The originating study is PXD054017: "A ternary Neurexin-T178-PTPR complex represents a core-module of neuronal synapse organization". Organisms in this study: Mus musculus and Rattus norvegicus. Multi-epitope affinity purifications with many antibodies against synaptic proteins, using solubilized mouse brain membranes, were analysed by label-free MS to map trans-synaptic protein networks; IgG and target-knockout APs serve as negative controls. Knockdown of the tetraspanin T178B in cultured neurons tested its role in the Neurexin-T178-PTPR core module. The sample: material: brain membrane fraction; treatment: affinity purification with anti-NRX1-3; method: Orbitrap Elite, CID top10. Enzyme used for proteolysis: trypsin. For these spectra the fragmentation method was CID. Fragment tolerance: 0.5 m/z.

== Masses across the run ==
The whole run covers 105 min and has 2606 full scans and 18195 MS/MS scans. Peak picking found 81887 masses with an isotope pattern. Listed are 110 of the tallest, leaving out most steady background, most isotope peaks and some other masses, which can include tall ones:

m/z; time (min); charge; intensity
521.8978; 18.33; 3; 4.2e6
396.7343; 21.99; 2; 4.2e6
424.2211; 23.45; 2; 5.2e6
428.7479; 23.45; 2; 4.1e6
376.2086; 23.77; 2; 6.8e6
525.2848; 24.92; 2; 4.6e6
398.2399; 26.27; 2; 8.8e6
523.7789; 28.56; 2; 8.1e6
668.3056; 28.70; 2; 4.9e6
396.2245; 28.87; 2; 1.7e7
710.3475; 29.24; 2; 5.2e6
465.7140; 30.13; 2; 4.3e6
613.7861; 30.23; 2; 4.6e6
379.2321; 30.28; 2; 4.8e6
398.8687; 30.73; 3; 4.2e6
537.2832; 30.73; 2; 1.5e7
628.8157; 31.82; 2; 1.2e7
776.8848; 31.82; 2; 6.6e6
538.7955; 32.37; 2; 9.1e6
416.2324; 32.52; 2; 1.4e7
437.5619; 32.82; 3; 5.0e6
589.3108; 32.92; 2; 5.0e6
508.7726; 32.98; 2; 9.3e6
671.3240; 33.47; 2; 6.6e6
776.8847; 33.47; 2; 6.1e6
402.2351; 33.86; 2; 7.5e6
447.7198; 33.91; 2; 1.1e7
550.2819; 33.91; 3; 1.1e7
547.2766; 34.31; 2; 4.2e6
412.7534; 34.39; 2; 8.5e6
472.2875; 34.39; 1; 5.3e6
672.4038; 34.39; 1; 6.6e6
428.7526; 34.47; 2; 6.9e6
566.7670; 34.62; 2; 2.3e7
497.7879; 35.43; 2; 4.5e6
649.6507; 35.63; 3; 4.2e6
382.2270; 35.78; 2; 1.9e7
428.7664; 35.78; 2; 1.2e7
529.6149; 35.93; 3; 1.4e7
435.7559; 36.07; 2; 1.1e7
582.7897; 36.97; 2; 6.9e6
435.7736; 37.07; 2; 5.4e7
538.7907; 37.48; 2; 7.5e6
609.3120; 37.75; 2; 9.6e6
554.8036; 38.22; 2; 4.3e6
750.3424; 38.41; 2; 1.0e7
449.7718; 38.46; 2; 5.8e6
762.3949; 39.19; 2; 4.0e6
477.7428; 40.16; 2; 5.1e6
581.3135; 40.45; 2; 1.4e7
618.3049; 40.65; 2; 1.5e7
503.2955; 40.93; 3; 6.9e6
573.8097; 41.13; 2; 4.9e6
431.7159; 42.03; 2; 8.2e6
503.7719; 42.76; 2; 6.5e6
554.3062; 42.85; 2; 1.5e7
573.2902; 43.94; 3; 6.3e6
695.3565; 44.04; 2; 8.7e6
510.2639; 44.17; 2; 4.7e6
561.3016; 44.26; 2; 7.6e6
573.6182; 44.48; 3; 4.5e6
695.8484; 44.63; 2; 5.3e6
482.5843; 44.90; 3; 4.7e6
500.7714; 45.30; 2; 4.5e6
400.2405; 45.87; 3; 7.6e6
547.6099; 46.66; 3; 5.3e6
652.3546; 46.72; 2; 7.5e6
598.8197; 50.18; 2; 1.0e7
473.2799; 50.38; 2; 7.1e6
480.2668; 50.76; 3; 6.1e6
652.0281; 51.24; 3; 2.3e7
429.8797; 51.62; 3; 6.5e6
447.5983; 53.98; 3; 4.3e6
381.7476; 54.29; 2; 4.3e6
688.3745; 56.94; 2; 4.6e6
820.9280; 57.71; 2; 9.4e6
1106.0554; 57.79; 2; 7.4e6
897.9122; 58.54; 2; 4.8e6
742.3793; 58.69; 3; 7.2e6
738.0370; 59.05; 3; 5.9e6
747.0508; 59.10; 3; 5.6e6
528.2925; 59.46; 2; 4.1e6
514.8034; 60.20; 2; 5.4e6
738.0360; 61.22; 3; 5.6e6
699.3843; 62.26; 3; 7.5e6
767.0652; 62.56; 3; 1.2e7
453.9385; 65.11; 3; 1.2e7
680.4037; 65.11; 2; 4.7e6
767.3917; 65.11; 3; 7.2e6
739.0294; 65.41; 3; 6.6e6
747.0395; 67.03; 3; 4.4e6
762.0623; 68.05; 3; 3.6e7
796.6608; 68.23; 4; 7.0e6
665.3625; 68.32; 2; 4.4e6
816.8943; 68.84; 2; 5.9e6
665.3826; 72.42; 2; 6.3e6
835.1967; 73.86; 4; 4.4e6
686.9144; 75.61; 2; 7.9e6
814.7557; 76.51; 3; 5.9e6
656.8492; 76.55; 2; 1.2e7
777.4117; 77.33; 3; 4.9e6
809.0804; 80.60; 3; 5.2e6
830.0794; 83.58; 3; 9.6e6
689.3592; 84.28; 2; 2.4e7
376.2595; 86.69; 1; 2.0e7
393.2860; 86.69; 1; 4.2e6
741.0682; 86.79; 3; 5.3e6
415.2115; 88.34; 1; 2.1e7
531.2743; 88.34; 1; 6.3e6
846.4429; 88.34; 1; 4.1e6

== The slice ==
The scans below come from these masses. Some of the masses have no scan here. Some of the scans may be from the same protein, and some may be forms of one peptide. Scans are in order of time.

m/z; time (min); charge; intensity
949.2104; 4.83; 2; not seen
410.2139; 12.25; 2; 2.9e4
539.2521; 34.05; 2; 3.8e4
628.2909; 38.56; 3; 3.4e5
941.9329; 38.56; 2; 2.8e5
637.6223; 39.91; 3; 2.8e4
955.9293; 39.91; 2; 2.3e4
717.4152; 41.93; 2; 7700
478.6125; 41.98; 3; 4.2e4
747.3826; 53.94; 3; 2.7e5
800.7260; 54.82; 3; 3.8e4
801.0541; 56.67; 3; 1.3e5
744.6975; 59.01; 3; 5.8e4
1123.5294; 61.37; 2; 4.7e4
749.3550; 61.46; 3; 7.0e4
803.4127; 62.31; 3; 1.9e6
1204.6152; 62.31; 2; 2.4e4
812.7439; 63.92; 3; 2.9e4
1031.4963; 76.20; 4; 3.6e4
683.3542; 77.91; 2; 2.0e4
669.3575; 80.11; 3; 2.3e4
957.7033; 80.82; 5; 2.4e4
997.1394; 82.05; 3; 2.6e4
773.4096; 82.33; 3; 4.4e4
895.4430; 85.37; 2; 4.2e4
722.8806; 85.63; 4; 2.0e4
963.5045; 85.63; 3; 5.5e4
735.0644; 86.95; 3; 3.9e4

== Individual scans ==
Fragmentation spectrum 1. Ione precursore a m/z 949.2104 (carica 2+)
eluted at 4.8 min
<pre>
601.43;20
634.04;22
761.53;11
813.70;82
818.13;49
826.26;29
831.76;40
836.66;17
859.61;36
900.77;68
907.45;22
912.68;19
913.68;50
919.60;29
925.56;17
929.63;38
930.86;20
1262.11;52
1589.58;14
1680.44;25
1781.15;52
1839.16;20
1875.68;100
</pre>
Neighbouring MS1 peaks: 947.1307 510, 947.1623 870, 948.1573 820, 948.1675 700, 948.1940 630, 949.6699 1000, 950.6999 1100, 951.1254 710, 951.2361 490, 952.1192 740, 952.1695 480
Peak annotations: nothing assigned
Candidates: not identified

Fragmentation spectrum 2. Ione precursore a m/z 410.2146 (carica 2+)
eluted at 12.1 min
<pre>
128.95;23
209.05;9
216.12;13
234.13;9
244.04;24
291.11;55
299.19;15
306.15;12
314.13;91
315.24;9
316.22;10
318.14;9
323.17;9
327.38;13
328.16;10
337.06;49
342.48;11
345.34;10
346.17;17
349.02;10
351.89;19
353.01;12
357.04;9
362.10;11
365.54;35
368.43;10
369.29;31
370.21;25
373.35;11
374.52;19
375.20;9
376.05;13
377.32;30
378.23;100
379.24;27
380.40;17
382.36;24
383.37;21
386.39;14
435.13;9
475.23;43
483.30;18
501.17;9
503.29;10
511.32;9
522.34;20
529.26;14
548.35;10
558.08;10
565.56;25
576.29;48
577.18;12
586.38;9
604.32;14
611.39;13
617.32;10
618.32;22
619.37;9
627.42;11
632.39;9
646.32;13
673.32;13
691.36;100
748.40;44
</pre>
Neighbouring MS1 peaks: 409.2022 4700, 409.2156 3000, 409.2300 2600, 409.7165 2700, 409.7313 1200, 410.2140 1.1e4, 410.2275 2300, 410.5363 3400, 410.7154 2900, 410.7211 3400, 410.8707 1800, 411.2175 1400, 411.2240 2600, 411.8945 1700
Peak annotations: 128.95 is b2, 216.12 is a3 or y2-H2O, 234.13 is y2, 244.04 is b3, 291.11 is y3, 346.17 is y7²⁺, 475.23 is y5, 529.26 is b6, 576.29 is y6, 577.18 is y6 iso1, 673.32 is b8 or y7-H2O, 691.36 is y7, 748.40 is y8
Candidates: {"AGS[Formyl]TALGSK": "probable, 85%", "AGST[Formyl]ALGSK": "unlikely, 5%"}
The site of the modification is ambiguous.
Protein: Microtubule-associated protein 1A (Map1a, Q9QYR6)

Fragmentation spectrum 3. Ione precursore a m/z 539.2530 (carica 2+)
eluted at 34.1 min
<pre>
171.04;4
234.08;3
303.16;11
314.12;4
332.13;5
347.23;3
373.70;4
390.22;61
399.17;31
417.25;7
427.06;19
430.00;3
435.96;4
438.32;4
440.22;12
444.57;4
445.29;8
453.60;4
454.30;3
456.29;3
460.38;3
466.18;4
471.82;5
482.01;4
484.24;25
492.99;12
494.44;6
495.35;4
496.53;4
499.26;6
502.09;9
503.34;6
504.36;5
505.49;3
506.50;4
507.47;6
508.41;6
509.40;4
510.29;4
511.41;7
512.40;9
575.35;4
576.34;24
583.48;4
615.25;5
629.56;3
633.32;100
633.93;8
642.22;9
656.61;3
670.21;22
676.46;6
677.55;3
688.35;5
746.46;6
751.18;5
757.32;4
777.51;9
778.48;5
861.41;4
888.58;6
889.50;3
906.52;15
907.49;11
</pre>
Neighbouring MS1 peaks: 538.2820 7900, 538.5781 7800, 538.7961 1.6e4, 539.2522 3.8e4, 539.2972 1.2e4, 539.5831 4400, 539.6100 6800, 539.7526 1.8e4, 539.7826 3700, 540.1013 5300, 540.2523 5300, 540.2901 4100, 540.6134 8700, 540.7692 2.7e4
Peak annotations: 303.16 is y3, 314.12 is b3-H2O, 332.13 is b3, 390.22 is y4, 417.25 is a4, 427.06 is b4-H2O, 445.29 is b4, 484.24 is b5-H2O, 502.09 is b5, 576.34 is y5, 615.25 is y6-H2O, 633.32 is y6, 670.21 is b6-H2O, 688.35 is b6, 746.46 is y7, 757.32 is b7-H2O, 861.41 is y8
Candidates: {"ESDIGWSGAR": "confident, 99%"}
Protein: Astrotactin-2 (Astn2, Q80Z10)

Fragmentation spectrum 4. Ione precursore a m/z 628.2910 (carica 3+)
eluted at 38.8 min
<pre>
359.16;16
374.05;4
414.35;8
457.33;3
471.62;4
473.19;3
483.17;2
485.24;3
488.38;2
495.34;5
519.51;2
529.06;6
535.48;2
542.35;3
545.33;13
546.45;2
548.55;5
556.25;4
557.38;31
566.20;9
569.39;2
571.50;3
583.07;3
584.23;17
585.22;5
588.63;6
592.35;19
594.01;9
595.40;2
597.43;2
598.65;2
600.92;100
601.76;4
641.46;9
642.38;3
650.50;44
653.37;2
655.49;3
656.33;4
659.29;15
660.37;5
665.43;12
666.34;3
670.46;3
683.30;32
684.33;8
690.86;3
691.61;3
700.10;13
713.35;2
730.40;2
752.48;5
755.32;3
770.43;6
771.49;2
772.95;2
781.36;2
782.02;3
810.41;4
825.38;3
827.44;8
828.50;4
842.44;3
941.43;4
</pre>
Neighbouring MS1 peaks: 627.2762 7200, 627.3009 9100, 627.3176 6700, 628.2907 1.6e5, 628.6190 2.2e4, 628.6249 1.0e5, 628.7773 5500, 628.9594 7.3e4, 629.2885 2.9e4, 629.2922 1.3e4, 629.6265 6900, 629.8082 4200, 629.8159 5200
Peak annotations: 359.16 is y3, 414.35 is y8²⁺ or b8²⁺, 485.24 is b4, 545.33 is y5, 546.45 is y5 iso1, 557.38 is y11²⁺, 566.20 is b5-H2O, 584.23 is b5, 585.22 is b5 iso1, 600.92 is y12²⁺, 641.46 is y13-H2O²⁺ or y6-H2O, 650.50 is y13²⁺, 659.29 is y6, 660.37 is y6 iso1, 665.43 is b6-H2O, 666.34 is b6-H2O iso1, 683.30 is b6, 684.33 is b6 iso1, 700.10 is y14²⁺, 713.35 is y7-NH3, 730.40 is y7, 770.43 is b7, 771.49 is b7 iso1, 781.36 is y15²⁺, 827.44 is y8 or b8, 941.43 is b9
Candidates: {"ASYYVVSGNDPANGEPSR": "confident, 99%"}
Protein: Microtubule-associated protein 1A (Map1a, Q9QYR6)

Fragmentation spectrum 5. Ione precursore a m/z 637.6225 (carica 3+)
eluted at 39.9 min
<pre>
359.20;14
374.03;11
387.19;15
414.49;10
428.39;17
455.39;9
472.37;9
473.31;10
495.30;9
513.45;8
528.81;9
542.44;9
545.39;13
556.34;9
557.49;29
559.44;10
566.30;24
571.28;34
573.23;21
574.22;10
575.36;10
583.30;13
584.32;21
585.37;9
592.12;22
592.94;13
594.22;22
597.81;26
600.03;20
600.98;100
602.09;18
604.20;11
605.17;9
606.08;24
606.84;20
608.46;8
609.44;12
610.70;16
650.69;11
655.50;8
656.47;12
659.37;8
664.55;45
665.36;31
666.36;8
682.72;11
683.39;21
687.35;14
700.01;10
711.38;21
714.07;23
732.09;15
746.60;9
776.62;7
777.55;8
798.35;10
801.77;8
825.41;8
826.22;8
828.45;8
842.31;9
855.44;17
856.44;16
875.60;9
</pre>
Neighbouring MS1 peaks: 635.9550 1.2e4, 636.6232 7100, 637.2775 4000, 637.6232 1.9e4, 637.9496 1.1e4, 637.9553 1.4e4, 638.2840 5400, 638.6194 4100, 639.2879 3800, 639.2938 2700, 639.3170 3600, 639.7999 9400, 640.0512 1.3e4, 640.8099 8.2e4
Against scan 4, this peptide measures about 27.99 Da heavier. Recurring here: scan 4's b5 and b6. Shifted by that mass, divided by the ion's charge: scan 4's y3 to 387.19, y5 to 573.23, y6 to 687.35, y11²⁺ to 571.28, y13²⁺ to 664.55.
Peak annotations: 387.19 is y3, 528.81 is b10²⁺, 566.30 is b5-H2O, 571.28 is y11²⁺, 573.23 is y5, 574.22 is y5 iso1, 584.32 is b5, 585.37 is b5 iso1, 664.55 is y13²⁺, 683.39 is b6, 687.35 is y6, 714.07 is y14²⁺, 855.44 is y8
Candidates: {"ASYYVVSGNDPANGEPS[Formyl]R": "possible, 55%", "ASYYVVS[Formyl]GNDPANGEPSR": "unlikely, 15%", "[Formyl]-ASYYVVSGNDPANGEPSR": "unlikely, 5%"}
The site of the modification is ambiguous.
Protein: Microtubule-associated protein 1A (Map1a, Q9QYR6), if the peptide is right

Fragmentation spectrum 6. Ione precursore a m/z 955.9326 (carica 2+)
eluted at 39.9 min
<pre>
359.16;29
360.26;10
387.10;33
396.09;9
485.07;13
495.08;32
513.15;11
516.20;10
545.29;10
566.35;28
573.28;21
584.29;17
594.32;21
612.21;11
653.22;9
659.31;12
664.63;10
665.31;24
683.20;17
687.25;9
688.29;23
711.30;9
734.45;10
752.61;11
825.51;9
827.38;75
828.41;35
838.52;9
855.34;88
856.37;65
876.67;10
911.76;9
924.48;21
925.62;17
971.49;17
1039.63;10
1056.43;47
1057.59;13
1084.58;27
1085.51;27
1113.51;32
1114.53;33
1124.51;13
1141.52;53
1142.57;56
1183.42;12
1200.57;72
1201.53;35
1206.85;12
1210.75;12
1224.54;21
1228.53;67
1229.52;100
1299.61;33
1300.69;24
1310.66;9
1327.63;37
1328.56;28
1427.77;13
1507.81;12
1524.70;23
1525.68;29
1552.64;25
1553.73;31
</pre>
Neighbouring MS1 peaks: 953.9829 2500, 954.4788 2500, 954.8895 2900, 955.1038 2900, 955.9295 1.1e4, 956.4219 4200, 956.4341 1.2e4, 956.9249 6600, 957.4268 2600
Against scan 4, this peptide measures about 28.00 Da heavier. Shared peaks include scan 4's b4, b5 and b6. Shifted by that mass: that scan's y3 to 387.10, y5 to 573.28, y6 to 687.25.
Peak annotations: 387.10 is y3, 485.07 is b4, 516.20 is y4, 566.35 is b5-H2O, 573.28 is y5, 584.29 is b5, 665.31 is b6-H2O, 683.20 is b6, 687.25 is y6, 827.38 is b8, 828.41 is b8 iso1, 855.34 is y8, 924.48 is b9-NH3, 1056.43 is b10, 1057.59 is b10 iso1, 1084.58 is y10, 1141.52 is y11, 1224.54 is b12, 1228.53 is y12, 1327.63 is y13, 1328.56 is y13 iso1, 1524.70 is b15
Candidates: {"ASYYVVSGNDPANGEPS[Formyl]R": "probable, 85%"}
Protein: Microtubule-associated protein 1A (Map1a, Q9QYR6)

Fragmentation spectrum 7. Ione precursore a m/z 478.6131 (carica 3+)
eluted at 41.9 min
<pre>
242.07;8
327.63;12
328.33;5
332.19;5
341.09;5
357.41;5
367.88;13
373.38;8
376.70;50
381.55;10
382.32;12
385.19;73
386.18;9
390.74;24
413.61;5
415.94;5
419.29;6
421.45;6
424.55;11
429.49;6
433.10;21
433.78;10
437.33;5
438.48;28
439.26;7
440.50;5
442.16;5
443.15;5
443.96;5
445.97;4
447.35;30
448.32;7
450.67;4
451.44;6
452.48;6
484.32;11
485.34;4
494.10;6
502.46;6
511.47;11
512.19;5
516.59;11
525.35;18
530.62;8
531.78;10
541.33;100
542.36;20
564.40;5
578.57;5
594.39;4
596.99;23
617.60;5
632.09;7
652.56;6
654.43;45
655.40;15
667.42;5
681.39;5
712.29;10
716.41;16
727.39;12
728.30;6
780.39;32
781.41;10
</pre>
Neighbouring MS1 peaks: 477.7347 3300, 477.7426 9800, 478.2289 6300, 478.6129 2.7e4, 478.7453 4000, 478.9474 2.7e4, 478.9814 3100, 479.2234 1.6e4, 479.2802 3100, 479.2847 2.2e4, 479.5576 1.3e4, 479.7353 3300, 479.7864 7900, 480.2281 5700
Peak annotations: 242.07 is b2, 327.63 is y6²⁺, 385.19 is y3, 386.18 is y3 iso1, 390.74 is b7²⁺, 438.48 is b8-H2O²⁺, 447.35 is b8²⁺, 484.32 is y4, 485.34 is y4 iso1, 525.35 is b10²⁺, 541.33 is y5, 542.36 is y5 iso1, 594.39 is b5, 596.99 is y11²⁺, 654.43 is y6, 655.40 is y6 iso1, 681.39 is b6, 780.39 is b7, 781.41 is b7 iso1
Candidates: {"LQTHNSVIGVPIR": "confident, 99%"}
Protein: Astrotactin-2 (Astn2, Q80Z10)

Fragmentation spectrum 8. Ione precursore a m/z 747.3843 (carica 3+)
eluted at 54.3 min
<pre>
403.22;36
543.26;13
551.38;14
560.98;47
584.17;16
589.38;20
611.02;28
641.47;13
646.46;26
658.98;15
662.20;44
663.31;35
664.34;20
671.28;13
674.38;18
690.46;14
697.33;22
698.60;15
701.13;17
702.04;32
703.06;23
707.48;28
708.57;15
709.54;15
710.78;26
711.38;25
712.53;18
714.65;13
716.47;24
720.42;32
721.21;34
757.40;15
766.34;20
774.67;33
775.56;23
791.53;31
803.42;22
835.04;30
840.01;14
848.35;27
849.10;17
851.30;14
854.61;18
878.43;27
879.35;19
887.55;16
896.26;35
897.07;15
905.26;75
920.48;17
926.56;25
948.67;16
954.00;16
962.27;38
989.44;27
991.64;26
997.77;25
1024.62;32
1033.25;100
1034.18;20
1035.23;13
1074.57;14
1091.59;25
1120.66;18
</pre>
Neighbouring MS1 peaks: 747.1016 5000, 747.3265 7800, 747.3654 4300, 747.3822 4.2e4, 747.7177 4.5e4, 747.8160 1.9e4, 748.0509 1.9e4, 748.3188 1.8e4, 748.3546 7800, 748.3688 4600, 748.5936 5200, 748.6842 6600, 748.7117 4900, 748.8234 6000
Peak annotations: nothing assigned
Candidates: none found

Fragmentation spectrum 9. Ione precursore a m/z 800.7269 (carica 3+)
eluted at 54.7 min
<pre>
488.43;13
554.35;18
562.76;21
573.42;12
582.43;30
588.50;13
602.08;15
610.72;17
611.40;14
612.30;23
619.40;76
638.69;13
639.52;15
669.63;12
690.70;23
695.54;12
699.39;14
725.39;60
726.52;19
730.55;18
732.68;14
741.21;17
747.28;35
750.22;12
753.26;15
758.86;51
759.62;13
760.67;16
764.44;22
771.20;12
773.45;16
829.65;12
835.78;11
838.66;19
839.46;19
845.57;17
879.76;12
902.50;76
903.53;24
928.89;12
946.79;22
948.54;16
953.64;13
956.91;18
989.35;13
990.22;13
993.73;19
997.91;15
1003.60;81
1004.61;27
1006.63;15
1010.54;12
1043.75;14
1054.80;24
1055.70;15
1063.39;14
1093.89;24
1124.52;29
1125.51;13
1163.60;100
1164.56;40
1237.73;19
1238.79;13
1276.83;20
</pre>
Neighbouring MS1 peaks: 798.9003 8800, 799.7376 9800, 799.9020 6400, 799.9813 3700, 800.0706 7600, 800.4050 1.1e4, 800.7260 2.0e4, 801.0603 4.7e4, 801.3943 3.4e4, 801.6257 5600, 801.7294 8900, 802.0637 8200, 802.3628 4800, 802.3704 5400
Peak annotations: 488.43 is y4, 562.76 is b10²⁺, 582.43 is y10²⁺, 612.30 is b5, 619.40 is b11²⁺, 699.39 is b12²⁺, 725.39 is b6, 726.52 is b6 iso1, 730.55 is y6, 838.66 is y15²⁺, 839.46 is b7, 845.57 is y7, 902.50 is y8, 903.53 is y8 iso1, 956.91 is b17²⁺, 1003.60 is y9, 1004.61 is y9 iso1, 1006.63 is b18²⁺, 1010.54 is b9, 1124.52 is b10, 1125.51 is b10 iso1, 1163.60 is y10, 1164.56 is y10 iso1, 1237.73 is b11, 1238.79 is b11 iso1
Candidates: {"AHQQFINNGNIC[Carbamidomethyl]TGDLEVIEK": "confident, 99%"}
Protein: Phospholipid phosphatase-related protein type 1 (Plppr1, Q8BFZ2)

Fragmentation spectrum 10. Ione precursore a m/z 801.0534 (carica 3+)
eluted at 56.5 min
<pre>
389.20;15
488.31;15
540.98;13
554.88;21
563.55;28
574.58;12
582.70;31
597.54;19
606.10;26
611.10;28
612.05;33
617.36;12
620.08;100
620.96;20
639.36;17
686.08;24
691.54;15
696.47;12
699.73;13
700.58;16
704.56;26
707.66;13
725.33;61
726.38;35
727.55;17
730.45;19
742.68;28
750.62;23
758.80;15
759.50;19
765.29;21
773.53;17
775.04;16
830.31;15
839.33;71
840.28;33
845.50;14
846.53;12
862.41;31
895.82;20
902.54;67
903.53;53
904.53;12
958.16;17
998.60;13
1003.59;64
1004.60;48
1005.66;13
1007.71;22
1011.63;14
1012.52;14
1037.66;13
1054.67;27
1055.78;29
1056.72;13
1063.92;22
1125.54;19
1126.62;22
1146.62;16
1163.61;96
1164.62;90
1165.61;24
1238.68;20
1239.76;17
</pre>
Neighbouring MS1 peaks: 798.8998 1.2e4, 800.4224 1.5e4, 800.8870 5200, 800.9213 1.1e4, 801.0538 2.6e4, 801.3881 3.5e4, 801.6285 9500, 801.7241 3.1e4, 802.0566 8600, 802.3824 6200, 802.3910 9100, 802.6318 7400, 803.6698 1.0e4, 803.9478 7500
Compared with scan 9, the neutral mass is about 0.98 Da heavier. Shared peaks include scan 9's b12²⁺, y4, y6, y7, y8, y9, y10 and y10²⁺.
Peak annotations: 389.20 is y3, 488.31 is y4, 563.55 is b10²⁺, 582.70 is y10²⁺, 612.05 is b5, 617.36 is y5, 620.08 is b11²⁺, 699.73 is b12²⁺, 725.33 is b6, 726.38 is b6 iso1, 730.45 is y6, 750.62 is b13²⁺, 839.33 is b7 or y15²⁺, 845.50 is y7, 895.82 is y16²⁺, 902.54 is y8, 1003.59 is y9, 1004.60 is y9 iso1, 1011.63 is b9, 1054.67 is b19-H2O²⁺, 1125.54 is b10, 1163.61 is y10, 1238.68 is b11, 1239.76 is b11 iso1
Candidates: {"AHQQFINN[Deamidated]GNIC[Carbamidomethyl]TGDLEVIEK": "possible, 60%", "AHQQFIN[Deamidated]NGNIC[Carbamidomethyl]TGDLEVIEK": "unlikely, 20%", "AHQQFINNGN[Deamidated]IC[Carbamidomethyl]TGDLEVIEK": "unlikely, 15%"}
The site of the modification is ambiguous.
Protein: Phospholipid phosphatase-related protein type 1 (Plppr1, Q8BFZ2)

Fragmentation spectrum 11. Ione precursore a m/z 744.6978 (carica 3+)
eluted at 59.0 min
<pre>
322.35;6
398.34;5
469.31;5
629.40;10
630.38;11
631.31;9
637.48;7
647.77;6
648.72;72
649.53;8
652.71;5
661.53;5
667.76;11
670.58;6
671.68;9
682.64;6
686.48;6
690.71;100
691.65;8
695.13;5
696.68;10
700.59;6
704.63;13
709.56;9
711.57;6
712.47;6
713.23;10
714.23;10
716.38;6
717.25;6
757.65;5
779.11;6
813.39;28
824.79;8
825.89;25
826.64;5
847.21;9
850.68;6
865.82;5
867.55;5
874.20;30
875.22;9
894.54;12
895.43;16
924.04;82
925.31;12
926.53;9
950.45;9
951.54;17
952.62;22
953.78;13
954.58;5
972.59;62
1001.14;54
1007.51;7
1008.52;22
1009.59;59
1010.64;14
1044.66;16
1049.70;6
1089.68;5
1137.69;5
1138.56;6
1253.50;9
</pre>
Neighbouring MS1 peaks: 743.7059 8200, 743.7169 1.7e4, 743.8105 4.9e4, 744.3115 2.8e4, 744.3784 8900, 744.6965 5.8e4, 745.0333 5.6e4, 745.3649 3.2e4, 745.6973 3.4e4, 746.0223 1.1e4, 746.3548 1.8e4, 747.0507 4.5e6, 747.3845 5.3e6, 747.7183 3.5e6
Peak annotations: 637.48 is y11²⁺, 648.72 is y17³⁺, 667.76 is y18³⁺, 695.13 is y12²⁺, 696.68 is y19³⁺, 716.38 is y6, 813.39 is y7, 825.89 is y14²⁺, 924.04 is y16²⁺, 972.59 is y17²⁺, 1001.14 is y18²⁺, 1044.66 is y19²⁺, 1089.68 is y9
Candidates: {"GSSGPPVYVDLAYIPNHC[Propionamide]SGK": "likely, 70%"}
Protein: Microtubule-associated protein 1A (Map1a, Q9QYR6), if the peptide is right

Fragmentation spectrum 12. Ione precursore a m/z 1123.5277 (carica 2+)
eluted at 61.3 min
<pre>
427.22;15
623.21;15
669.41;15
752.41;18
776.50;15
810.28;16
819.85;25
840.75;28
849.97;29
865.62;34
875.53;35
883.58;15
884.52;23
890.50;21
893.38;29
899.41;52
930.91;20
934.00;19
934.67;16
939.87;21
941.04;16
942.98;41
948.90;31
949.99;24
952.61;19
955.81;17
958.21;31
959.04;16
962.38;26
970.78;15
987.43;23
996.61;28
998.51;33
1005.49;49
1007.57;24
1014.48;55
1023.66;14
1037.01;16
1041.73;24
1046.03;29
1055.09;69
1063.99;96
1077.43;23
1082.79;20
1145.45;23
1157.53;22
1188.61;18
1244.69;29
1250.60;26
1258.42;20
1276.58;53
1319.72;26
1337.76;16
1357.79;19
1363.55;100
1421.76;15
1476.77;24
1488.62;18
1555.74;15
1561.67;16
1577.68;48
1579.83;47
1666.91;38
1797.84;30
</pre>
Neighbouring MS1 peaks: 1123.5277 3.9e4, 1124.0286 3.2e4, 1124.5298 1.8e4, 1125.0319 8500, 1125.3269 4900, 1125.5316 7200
Peak annotations: 427.22 is b4, 669.41 is b6, 752.41 is b7-H2O, 883.58 is b8, 899.41 is b17²⁺, 952.61 is b9-H2O, 962.38 is y9, 1014.48 is b19²⁺, 1063.99 is b20²⁺, 1077.43 is y10, 1276.58 is y12, 1363.55 is y13, 1421.76 is b13, 1476.77 is y14, 1561.67 is b15-H2O, 1577.68 is y15, 1579.83 is b15, 1666.91 is b16, 1797.84 is b17
Candidates: {"IESPLETLSAQN[Deamidated]HSASMTEVT": "probable, 95%"}
Protein: Phospholipid phosphatase-related protein type 1 (Plppr1, Q8BFZ2)

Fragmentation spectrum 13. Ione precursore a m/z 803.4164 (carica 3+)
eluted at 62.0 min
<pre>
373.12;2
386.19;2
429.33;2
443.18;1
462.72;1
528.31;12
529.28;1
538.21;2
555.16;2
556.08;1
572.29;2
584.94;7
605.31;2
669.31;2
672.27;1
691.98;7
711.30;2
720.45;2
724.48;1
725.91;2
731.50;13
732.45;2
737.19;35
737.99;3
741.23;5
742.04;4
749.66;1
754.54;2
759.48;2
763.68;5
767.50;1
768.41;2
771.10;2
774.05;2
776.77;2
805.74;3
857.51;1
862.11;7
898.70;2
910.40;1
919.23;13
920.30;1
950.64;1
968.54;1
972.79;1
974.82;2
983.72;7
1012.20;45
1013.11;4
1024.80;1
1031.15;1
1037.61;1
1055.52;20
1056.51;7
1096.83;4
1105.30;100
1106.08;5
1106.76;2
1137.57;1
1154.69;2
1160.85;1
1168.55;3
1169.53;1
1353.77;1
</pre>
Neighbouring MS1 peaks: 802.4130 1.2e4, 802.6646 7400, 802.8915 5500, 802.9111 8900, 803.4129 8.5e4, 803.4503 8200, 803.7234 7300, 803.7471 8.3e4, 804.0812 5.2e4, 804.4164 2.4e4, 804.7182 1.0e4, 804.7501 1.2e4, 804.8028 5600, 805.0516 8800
Peak annotations: 386.19 is b3, 429.33 is y7²⁺, 528.31 is y9²⁺, 572.29 is b5, 584.94 is y10²⁺, 605.31 is y5, 691.98 is y12²⁺, 731.50 is y19-NH3³⁺ or y19-H2O³⁺, 737.19 is y19³⁺, 805.74 is y14²⁺, 862.11 is y15²⁺, 919.23 is y16²⁺, 983.72 is y17²⁺, 1012.20 is y18²⁺, 1055.52 is y9, 1056.51 is y9 iso1, 1105.30 is y19²⁺, 1168.55 is y10, 1169.53 is y10 iso1
Candidates: {"AQWGENLQVTLIPTHDTEVTR": "confident, 99%"}
Protein: Microtubule-associated protein 1A (Map1a, Q9QYR6)

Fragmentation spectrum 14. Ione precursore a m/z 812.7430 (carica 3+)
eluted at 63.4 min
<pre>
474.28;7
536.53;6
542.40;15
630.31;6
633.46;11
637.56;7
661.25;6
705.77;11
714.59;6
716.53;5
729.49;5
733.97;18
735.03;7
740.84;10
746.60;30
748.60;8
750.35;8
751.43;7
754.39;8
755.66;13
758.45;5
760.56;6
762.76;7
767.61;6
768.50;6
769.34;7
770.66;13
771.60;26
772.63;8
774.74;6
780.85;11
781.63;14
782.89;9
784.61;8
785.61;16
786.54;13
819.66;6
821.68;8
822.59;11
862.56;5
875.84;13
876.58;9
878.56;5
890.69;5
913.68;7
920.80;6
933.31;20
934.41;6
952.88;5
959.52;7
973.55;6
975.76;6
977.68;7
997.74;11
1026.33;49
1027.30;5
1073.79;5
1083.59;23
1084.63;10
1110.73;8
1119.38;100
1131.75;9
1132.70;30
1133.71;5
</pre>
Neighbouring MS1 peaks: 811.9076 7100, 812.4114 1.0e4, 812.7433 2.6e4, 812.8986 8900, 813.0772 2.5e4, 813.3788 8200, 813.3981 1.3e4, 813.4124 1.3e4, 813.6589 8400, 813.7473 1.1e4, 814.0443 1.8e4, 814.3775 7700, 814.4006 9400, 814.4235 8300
Compared with scan 13, the neutral mass is about 27.98 Da heavier. Moved by the same mass, divided by the ion's charge: scan 13's y5 to 633.46, y9 to 1083.59, y9²⁺ to 542.40, y12²⁺ to 705.77, y14²⁺ to 819.66.
Peak annotations: 542.40 is y9²⁺, 633.46 is y5, 705.77 is y12²⁺, 746.60 is y19³⁺ or y13-H2O²⁺, 755.66 is y13²⁺, 819.66 is y14²⁺, 875.84 is y15²⁺, 933.31 is y16²⁺, 997.74 is y17²⁺, 1026.33 is y18²⁺, 1083.59 is y9, 1084.63 is y9 iso1, 1119.38 is y19²⁺, 1131.75 is b20²⁺
Candidates: {"AQWGENLQVTLIPTHDTEVT[Formyl]R": "possible, 55%", "AQWGENLQVTLIPTHDT[Formyl]EVTR": "unlikely, 25%"}
The site of the modification is ambiguous.
Protein: Microtubule-associated protein 1A (Map1a, Q9QYR6), if the peptide is right

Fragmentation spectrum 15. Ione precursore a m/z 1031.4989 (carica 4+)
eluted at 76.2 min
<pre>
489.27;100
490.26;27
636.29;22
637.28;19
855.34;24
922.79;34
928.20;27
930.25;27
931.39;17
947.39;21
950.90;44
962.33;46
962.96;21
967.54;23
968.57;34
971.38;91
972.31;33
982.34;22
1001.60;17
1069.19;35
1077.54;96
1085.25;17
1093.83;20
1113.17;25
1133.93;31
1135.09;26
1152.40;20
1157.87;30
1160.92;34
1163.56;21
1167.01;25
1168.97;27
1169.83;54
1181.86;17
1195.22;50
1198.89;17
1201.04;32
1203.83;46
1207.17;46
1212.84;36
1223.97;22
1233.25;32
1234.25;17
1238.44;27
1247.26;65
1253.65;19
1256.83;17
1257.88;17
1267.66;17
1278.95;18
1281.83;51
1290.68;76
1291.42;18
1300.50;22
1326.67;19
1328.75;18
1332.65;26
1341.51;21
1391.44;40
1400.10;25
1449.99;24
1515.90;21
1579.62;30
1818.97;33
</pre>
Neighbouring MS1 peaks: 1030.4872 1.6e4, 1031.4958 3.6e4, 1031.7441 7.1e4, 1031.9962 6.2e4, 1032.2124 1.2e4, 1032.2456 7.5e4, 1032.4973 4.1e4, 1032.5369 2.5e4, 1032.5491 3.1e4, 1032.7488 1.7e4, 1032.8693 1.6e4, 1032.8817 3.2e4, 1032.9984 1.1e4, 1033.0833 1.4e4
Peak annotations: 489.27 is y4, 490.26 is y4 iso1, 636.29 is y5, 967.54 is y8, 971.38 is b15²⁺, 1133.93 is b18²⁺, 1168.97 is b19²⁺, 1198.89 is y22²⁺, 1203.83 is b20-H2O²⁺, 1212.84 is b20²⁺, 1247.26 is b21-H2O²⁺, 1290.68 is b22-H2O²⁺, 1341.51 is b10-NH3 or b23-H2O²⁺, 1400.10 is b24²⁺
Candidates: {"EWYQQTHEQQQQLNVLVLASSSTVVMQDESFPAC[Propionamide]K": "unlikely, 35%"}
Protein: Microtubule-associated protein 1A (Map1a, Q9QYR6), if the peptide is right

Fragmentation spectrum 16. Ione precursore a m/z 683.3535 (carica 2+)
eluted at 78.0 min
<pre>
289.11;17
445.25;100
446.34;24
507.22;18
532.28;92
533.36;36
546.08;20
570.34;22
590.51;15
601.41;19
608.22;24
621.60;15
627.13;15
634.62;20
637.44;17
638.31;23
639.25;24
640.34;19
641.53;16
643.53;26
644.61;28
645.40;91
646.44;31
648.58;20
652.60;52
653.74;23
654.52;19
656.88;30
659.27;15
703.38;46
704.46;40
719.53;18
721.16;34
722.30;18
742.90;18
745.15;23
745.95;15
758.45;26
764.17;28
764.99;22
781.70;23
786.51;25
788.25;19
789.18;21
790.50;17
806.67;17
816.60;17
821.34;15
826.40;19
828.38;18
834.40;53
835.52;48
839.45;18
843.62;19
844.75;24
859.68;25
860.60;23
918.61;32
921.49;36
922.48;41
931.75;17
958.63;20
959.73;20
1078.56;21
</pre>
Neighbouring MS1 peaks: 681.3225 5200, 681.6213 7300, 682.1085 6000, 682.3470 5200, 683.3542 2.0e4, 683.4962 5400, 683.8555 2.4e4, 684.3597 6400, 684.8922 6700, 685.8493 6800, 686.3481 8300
Peak annotations: 289.11 is y2, 445.25 is y3, 446.34 is y3 iso1, 507.22 is b4-H2O, 532.28 is y4, 533.36 is y4 iso1, 634.62 is p-H3PO4²⁺, 637.44 is b6-H3PO4, 638.31 is b5, 834.40 is b7, 921.49 is b8
Candidates: {"KS[Phospho]QTLPVSRNR": "likely, 70%", "KSQT[Phospho]LPVSRNR": "unlikely, 15%", "KSQTLPVS[Phospho]RNR": "unlikely, 10%"}
The site of the modification is ambiguous.
Protein: Dedicator of cytokinesis 9 (Dock9, F8VPN7)

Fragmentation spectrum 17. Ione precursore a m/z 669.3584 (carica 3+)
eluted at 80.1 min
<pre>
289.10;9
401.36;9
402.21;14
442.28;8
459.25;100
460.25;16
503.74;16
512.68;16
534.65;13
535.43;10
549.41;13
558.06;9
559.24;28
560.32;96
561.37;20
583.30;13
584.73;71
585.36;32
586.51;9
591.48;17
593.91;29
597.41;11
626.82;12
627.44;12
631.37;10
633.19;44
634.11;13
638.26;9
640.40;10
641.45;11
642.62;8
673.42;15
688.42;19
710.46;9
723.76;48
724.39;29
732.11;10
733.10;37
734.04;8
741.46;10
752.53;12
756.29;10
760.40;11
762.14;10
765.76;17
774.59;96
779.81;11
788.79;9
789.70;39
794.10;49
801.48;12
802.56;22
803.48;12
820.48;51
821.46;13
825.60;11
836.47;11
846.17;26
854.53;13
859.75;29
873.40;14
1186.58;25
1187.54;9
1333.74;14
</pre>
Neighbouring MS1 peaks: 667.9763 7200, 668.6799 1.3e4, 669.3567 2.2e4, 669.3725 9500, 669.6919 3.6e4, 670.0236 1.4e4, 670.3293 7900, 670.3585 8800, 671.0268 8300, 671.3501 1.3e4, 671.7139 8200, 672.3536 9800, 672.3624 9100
Peak annotations: 289.10 is y2, 402.21 is y3, 442.28 is y4-NH3 or a4, 459.25 is y4, 460.25 is y4 iso1, 549.41 is b10-H2O²⁺, 560.32 is y5, 561.37 is y5 iso1, 583.30 is b5, 584.73 is b11-H2O²⁺, 593.91 is b11²⁺, 633.19 is y11²⁺, 640.40 is b6, 673.42 is y6, 723.76 is b13²⁺, 741.46 is b7, 774.59 is b14²⁺, 794.10 is b15-H2O²⁺, 820.48 is y7, 821.46 is y7 iso1, 836.47 is b8-H2O, 854.53 is b8, 859.75 is b16²⁺, 873.40 is y8-H2O, 1186.58 is b11, 1187.54 is b11 iso1, 1333.74 is b12
Candidates: {"PVLC[Carbamidomethyl]LGTLC[Carbamidomethyl]TAFLTGLNR": "probable, 90%", "C[Carbamidomethyl]KITEVKGSIAEEVSSIR": "unlikely, 5%"}
More than one peptide fits the precursor and some of the fragments.

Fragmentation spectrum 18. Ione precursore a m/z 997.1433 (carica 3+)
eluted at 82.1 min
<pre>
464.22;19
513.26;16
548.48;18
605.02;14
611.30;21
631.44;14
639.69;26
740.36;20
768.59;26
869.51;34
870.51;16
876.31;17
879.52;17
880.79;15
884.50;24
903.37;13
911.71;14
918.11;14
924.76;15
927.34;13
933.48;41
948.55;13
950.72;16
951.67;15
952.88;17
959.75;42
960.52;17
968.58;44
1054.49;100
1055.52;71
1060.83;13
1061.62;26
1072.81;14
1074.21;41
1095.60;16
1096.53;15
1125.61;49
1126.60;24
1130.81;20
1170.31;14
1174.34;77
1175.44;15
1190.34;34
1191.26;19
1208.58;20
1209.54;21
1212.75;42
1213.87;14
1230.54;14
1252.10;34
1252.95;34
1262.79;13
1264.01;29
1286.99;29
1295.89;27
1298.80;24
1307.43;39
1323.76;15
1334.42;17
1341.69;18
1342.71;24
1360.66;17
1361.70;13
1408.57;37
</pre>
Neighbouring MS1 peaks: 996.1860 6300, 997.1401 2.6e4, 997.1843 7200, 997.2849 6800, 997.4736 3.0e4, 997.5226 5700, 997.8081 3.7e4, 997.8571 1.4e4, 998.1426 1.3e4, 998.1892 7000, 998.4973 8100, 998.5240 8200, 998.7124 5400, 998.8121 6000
Peak annotations: 464.22 is y4, 548.48 is b9²⁺, 605.02 is b10²⁺, 611.30 is y5, 740.36 is y6, 768.59 is b13²⁺ or y14-H2O²⁺, 869.51 is y7, 870.51 is y7 iso1, 959.75 is b17-H2O²⁺, 968.58 is b17²⁺, 1054.49 is y9, 1055.52 is y9 iso1, 1095.60 is b9, 1125.61 is y10, 1126.60 is y10 iso1, 1190.34 is b21²⁺, 1208.58 is b10 or y11-H2O, 1209.54 is y11-NH3, 1264.01 is b22²⁺, 1307.43 is b23²⁺, 1341.69 is y12, 1342.71 is b24²⁺, 1408.57 is b25²⁺
Candidates: {"HTEIDNQWAILDVLDTAGQEEFSAMR": "confident, 99%"}
Protein: Ras-related protein M-Ras (Mras, O08989)

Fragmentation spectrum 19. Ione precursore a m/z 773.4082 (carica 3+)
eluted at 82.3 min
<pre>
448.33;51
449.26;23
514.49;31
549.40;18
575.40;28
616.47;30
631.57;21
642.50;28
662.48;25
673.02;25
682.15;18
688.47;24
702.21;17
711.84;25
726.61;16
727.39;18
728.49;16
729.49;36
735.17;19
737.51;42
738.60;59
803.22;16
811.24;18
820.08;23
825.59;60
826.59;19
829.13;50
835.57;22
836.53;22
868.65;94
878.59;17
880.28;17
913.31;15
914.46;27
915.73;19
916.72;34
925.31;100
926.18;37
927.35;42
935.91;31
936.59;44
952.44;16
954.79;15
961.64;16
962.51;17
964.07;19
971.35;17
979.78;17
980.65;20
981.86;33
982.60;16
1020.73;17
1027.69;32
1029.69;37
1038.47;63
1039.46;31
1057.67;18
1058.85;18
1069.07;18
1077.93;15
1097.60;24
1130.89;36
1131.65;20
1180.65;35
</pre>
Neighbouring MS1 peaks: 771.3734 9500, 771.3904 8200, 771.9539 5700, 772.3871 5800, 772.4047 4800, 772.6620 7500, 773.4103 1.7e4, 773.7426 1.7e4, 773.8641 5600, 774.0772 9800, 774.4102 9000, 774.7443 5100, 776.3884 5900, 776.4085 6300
Peak annotations: 448.33 is y4, 514.49 is b10²⁺, 549.40 is y5, 575.40 is b6-H2O, 631.57 is b12²⁺, 662.48 is y6, 682.15 is b13²⁺, 738.60 is y13²⁺, 820.08 is b15-H2O²⁺, 825.59 is y7, 826.59 is y7 iso1, 829.13 is b15²⁺, 914.46 is b9, 935.91 is b17²⁺, 979.78 is b18²⁺, 1027.69 is b10, 1057.67 is y9
Candidates: {"HAALSIYSALYATMYITSTIK": "confident, 99%"}
Protein: Phospholipid phosphatase-related protein type 1 (Plppr1, Q8BFZ2)

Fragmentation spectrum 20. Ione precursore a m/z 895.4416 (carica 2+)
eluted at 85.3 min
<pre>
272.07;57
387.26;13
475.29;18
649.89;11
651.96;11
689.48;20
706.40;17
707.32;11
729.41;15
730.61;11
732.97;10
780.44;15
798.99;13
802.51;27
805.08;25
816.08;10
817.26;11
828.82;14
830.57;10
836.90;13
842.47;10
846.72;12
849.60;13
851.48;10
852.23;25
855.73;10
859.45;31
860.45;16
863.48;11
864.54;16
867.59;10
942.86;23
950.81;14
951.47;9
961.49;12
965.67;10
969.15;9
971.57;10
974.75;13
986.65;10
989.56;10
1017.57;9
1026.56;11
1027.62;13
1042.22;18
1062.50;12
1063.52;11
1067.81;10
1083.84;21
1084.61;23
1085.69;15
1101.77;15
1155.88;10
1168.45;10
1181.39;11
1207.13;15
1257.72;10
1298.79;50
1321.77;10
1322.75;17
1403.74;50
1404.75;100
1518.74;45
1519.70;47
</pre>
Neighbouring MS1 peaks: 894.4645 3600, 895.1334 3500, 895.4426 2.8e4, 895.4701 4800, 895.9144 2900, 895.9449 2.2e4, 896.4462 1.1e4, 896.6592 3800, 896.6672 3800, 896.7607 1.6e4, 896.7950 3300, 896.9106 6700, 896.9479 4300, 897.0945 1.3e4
Peak annotations: 272.07 is y2, 387.26 is y3, 475.29 is a4, 706.40 is y6, 729.41 is b6, 971.57 is b8, 1084.61 is b9, 1085.69 is b9 iso1, 1403.74 is b12, 1518.74 is b13, 1519.70 is b13 iso1
Candidates: {"[Formyl]-TMLELINQLDGFDPR": "unlikely, 35%"}
Protein: 26S proteasome regulatory subunit 7 (Psmc2, P46471), if the peptide is right

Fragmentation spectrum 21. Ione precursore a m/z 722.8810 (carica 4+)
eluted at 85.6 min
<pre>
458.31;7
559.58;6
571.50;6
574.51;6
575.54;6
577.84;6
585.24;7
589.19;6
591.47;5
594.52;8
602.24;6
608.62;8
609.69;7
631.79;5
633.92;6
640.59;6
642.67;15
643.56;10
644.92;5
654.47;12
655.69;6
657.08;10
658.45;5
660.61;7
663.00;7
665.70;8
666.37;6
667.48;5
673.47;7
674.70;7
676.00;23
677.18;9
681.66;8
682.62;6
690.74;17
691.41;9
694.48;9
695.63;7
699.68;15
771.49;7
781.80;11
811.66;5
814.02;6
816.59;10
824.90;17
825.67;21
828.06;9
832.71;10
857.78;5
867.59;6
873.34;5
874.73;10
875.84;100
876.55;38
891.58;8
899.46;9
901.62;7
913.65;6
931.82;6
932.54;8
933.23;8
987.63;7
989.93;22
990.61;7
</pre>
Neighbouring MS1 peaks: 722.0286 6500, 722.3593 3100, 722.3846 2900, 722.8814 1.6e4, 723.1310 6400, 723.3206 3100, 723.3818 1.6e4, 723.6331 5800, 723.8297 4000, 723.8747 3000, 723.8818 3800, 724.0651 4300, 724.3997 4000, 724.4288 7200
Peak annotations: 571.50 is y5, 591.47 is b6, 642.67 is y6, 691.41 is b14²⁺, 816.59 is y8, 828.06 is b16²⁺
Candidates: {"SEAAMTVLSGHVVVC[Carbamidomethyl]IFGDVSSALIGLR": "confident, 99%"}
Protein: Calcium-activated potassium channel subunit alpha-1 (Kcnma1, Q08460)

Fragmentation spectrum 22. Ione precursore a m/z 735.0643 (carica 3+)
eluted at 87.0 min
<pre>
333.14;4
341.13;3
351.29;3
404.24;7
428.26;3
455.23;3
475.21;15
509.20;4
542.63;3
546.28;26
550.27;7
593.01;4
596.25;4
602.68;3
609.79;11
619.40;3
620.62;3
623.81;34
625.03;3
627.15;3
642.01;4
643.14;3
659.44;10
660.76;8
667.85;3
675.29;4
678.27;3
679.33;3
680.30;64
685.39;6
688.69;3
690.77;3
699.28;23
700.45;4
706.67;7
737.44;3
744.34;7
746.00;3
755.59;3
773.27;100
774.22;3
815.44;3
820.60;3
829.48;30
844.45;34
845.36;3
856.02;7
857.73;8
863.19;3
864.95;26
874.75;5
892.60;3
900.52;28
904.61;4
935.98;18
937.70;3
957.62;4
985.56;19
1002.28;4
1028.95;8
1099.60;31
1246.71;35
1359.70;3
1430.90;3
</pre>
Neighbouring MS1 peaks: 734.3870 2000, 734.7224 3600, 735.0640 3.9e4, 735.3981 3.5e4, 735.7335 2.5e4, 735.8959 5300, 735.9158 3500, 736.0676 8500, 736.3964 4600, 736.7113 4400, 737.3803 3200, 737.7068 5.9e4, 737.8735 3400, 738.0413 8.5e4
Peak annotations: nothing assigned
Candidates: no peptide assigned

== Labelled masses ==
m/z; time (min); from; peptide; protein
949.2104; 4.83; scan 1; no label; -
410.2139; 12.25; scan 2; AGS[Formyl]TALGSK (site uncertain); Map1a
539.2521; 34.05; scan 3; ESDIGWSGAR; Astn2
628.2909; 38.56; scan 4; ASYYVVSGNDPANGEPSR; Map1a
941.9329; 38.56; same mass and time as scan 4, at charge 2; ASYYVVSGNDPANGEPSR; Map1a
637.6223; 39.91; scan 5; ASYYVVSGNDPANGEPS[Formyl]R (uncertain); Map1a, if the peptide is right
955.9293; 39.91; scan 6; ASYYVVSGNDPANGEPS[Formyl]R; Map1a
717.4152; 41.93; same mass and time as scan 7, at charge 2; LQTHNSVIGVPIR; Astn2
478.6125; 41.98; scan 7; LQTHNSVIGVPIR; Astn2
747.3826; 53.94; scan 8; no label; -
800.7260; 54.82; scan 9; AHQQFINNGNIC[Carbamidomethyl]TGDLEVIEK; Plppr1
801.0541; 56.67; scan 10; AHQQFINN[Deamidated]GNIC[Carbamidomethyl]TGDLEVIEK (site uncertain); Plppr1
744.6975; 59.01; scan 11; GSSGPPVYVDLAYIPNHC[Propionamide]SGK (uncertain); Map1a, if the peptide is right
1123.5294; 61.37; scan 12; IESPLETLSAQN[Deamidated]HSASMTEVT; Plppr1
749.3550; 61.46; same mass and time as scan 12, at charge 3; IESPLETLSAQN[Deamidated]HSASMTEVT; Plppr1
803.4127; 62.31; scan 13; AQWGENLQVTLIPTHDTEVTR; Map1a
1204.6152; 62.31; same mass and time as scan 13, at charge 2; AQWGENLQVTLIPTHDTEVTR; Map1a
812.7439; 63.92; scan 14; AQWGENLQVTLIPTHDTEVT[Formyl]R (uncertain); Map1a, if the peptide is right
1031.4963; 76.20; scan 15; EWYQQTHEQQQQLNVLVLASSSTVVMQDESFPAC[Propionamide]K (only a guess); Map1a, if the peptide is right
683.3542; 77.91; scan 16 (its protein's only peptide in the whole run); KS[Phospho]QTLPVSRNR (site uncertain); Dock9 (rests on one peptide)
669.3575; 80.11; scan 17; PVLC[Carbamidomethyl]LGTLC[Carbamidomethyl]TAFLTGLNR; -
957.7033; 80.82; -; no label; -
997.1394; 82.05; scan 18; HTEIDNQWAILDVLDTAGQEEFSAMR; Mras
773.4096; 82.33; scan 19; HAALSIYSALYATMYITSTIK; Plppr1
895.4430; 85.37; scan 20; [Formyl]-TMLELINQLDGFDPR (only a guess); Psmc2, if the peptide is right
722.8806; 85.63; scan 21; SEAAMTVLSGHVVVC[Carbamidomethyl]IFGDVSSALIGLR; Kcnma1
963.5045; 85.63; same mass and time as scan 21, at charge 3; SEAAMTVLSGHVVVC[Carbamidomethyl]IFGDVSSALIGLR; Kcnma1
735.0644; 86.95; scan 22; no label; -

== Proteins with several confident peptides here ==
- Scans 2, 4, 6 and 13: 3 peptides of Microtubule-associated protein 1A (Map1a, Q9QYR6). These scans cover residues 2649-2657, 2690-2707 and 2718-2738 of its 2776 residues. Scans 5, 11, 14 and 15 may belong here too.
- Scans 3 and 7: 2 peptides of Astrotactin-2 (Astn2, Q80Z10). These scans cover residues 81-90 and 285-297 of its 1352 residues.
- Scans 9, 10, 12 and 19: 3 peptides of Phospholipid phosphatase-related protein type 1 (Plppr1, Q8BFZ2). These scans cover residues 171-191, 200-220 and 305-325 of its 325 residues.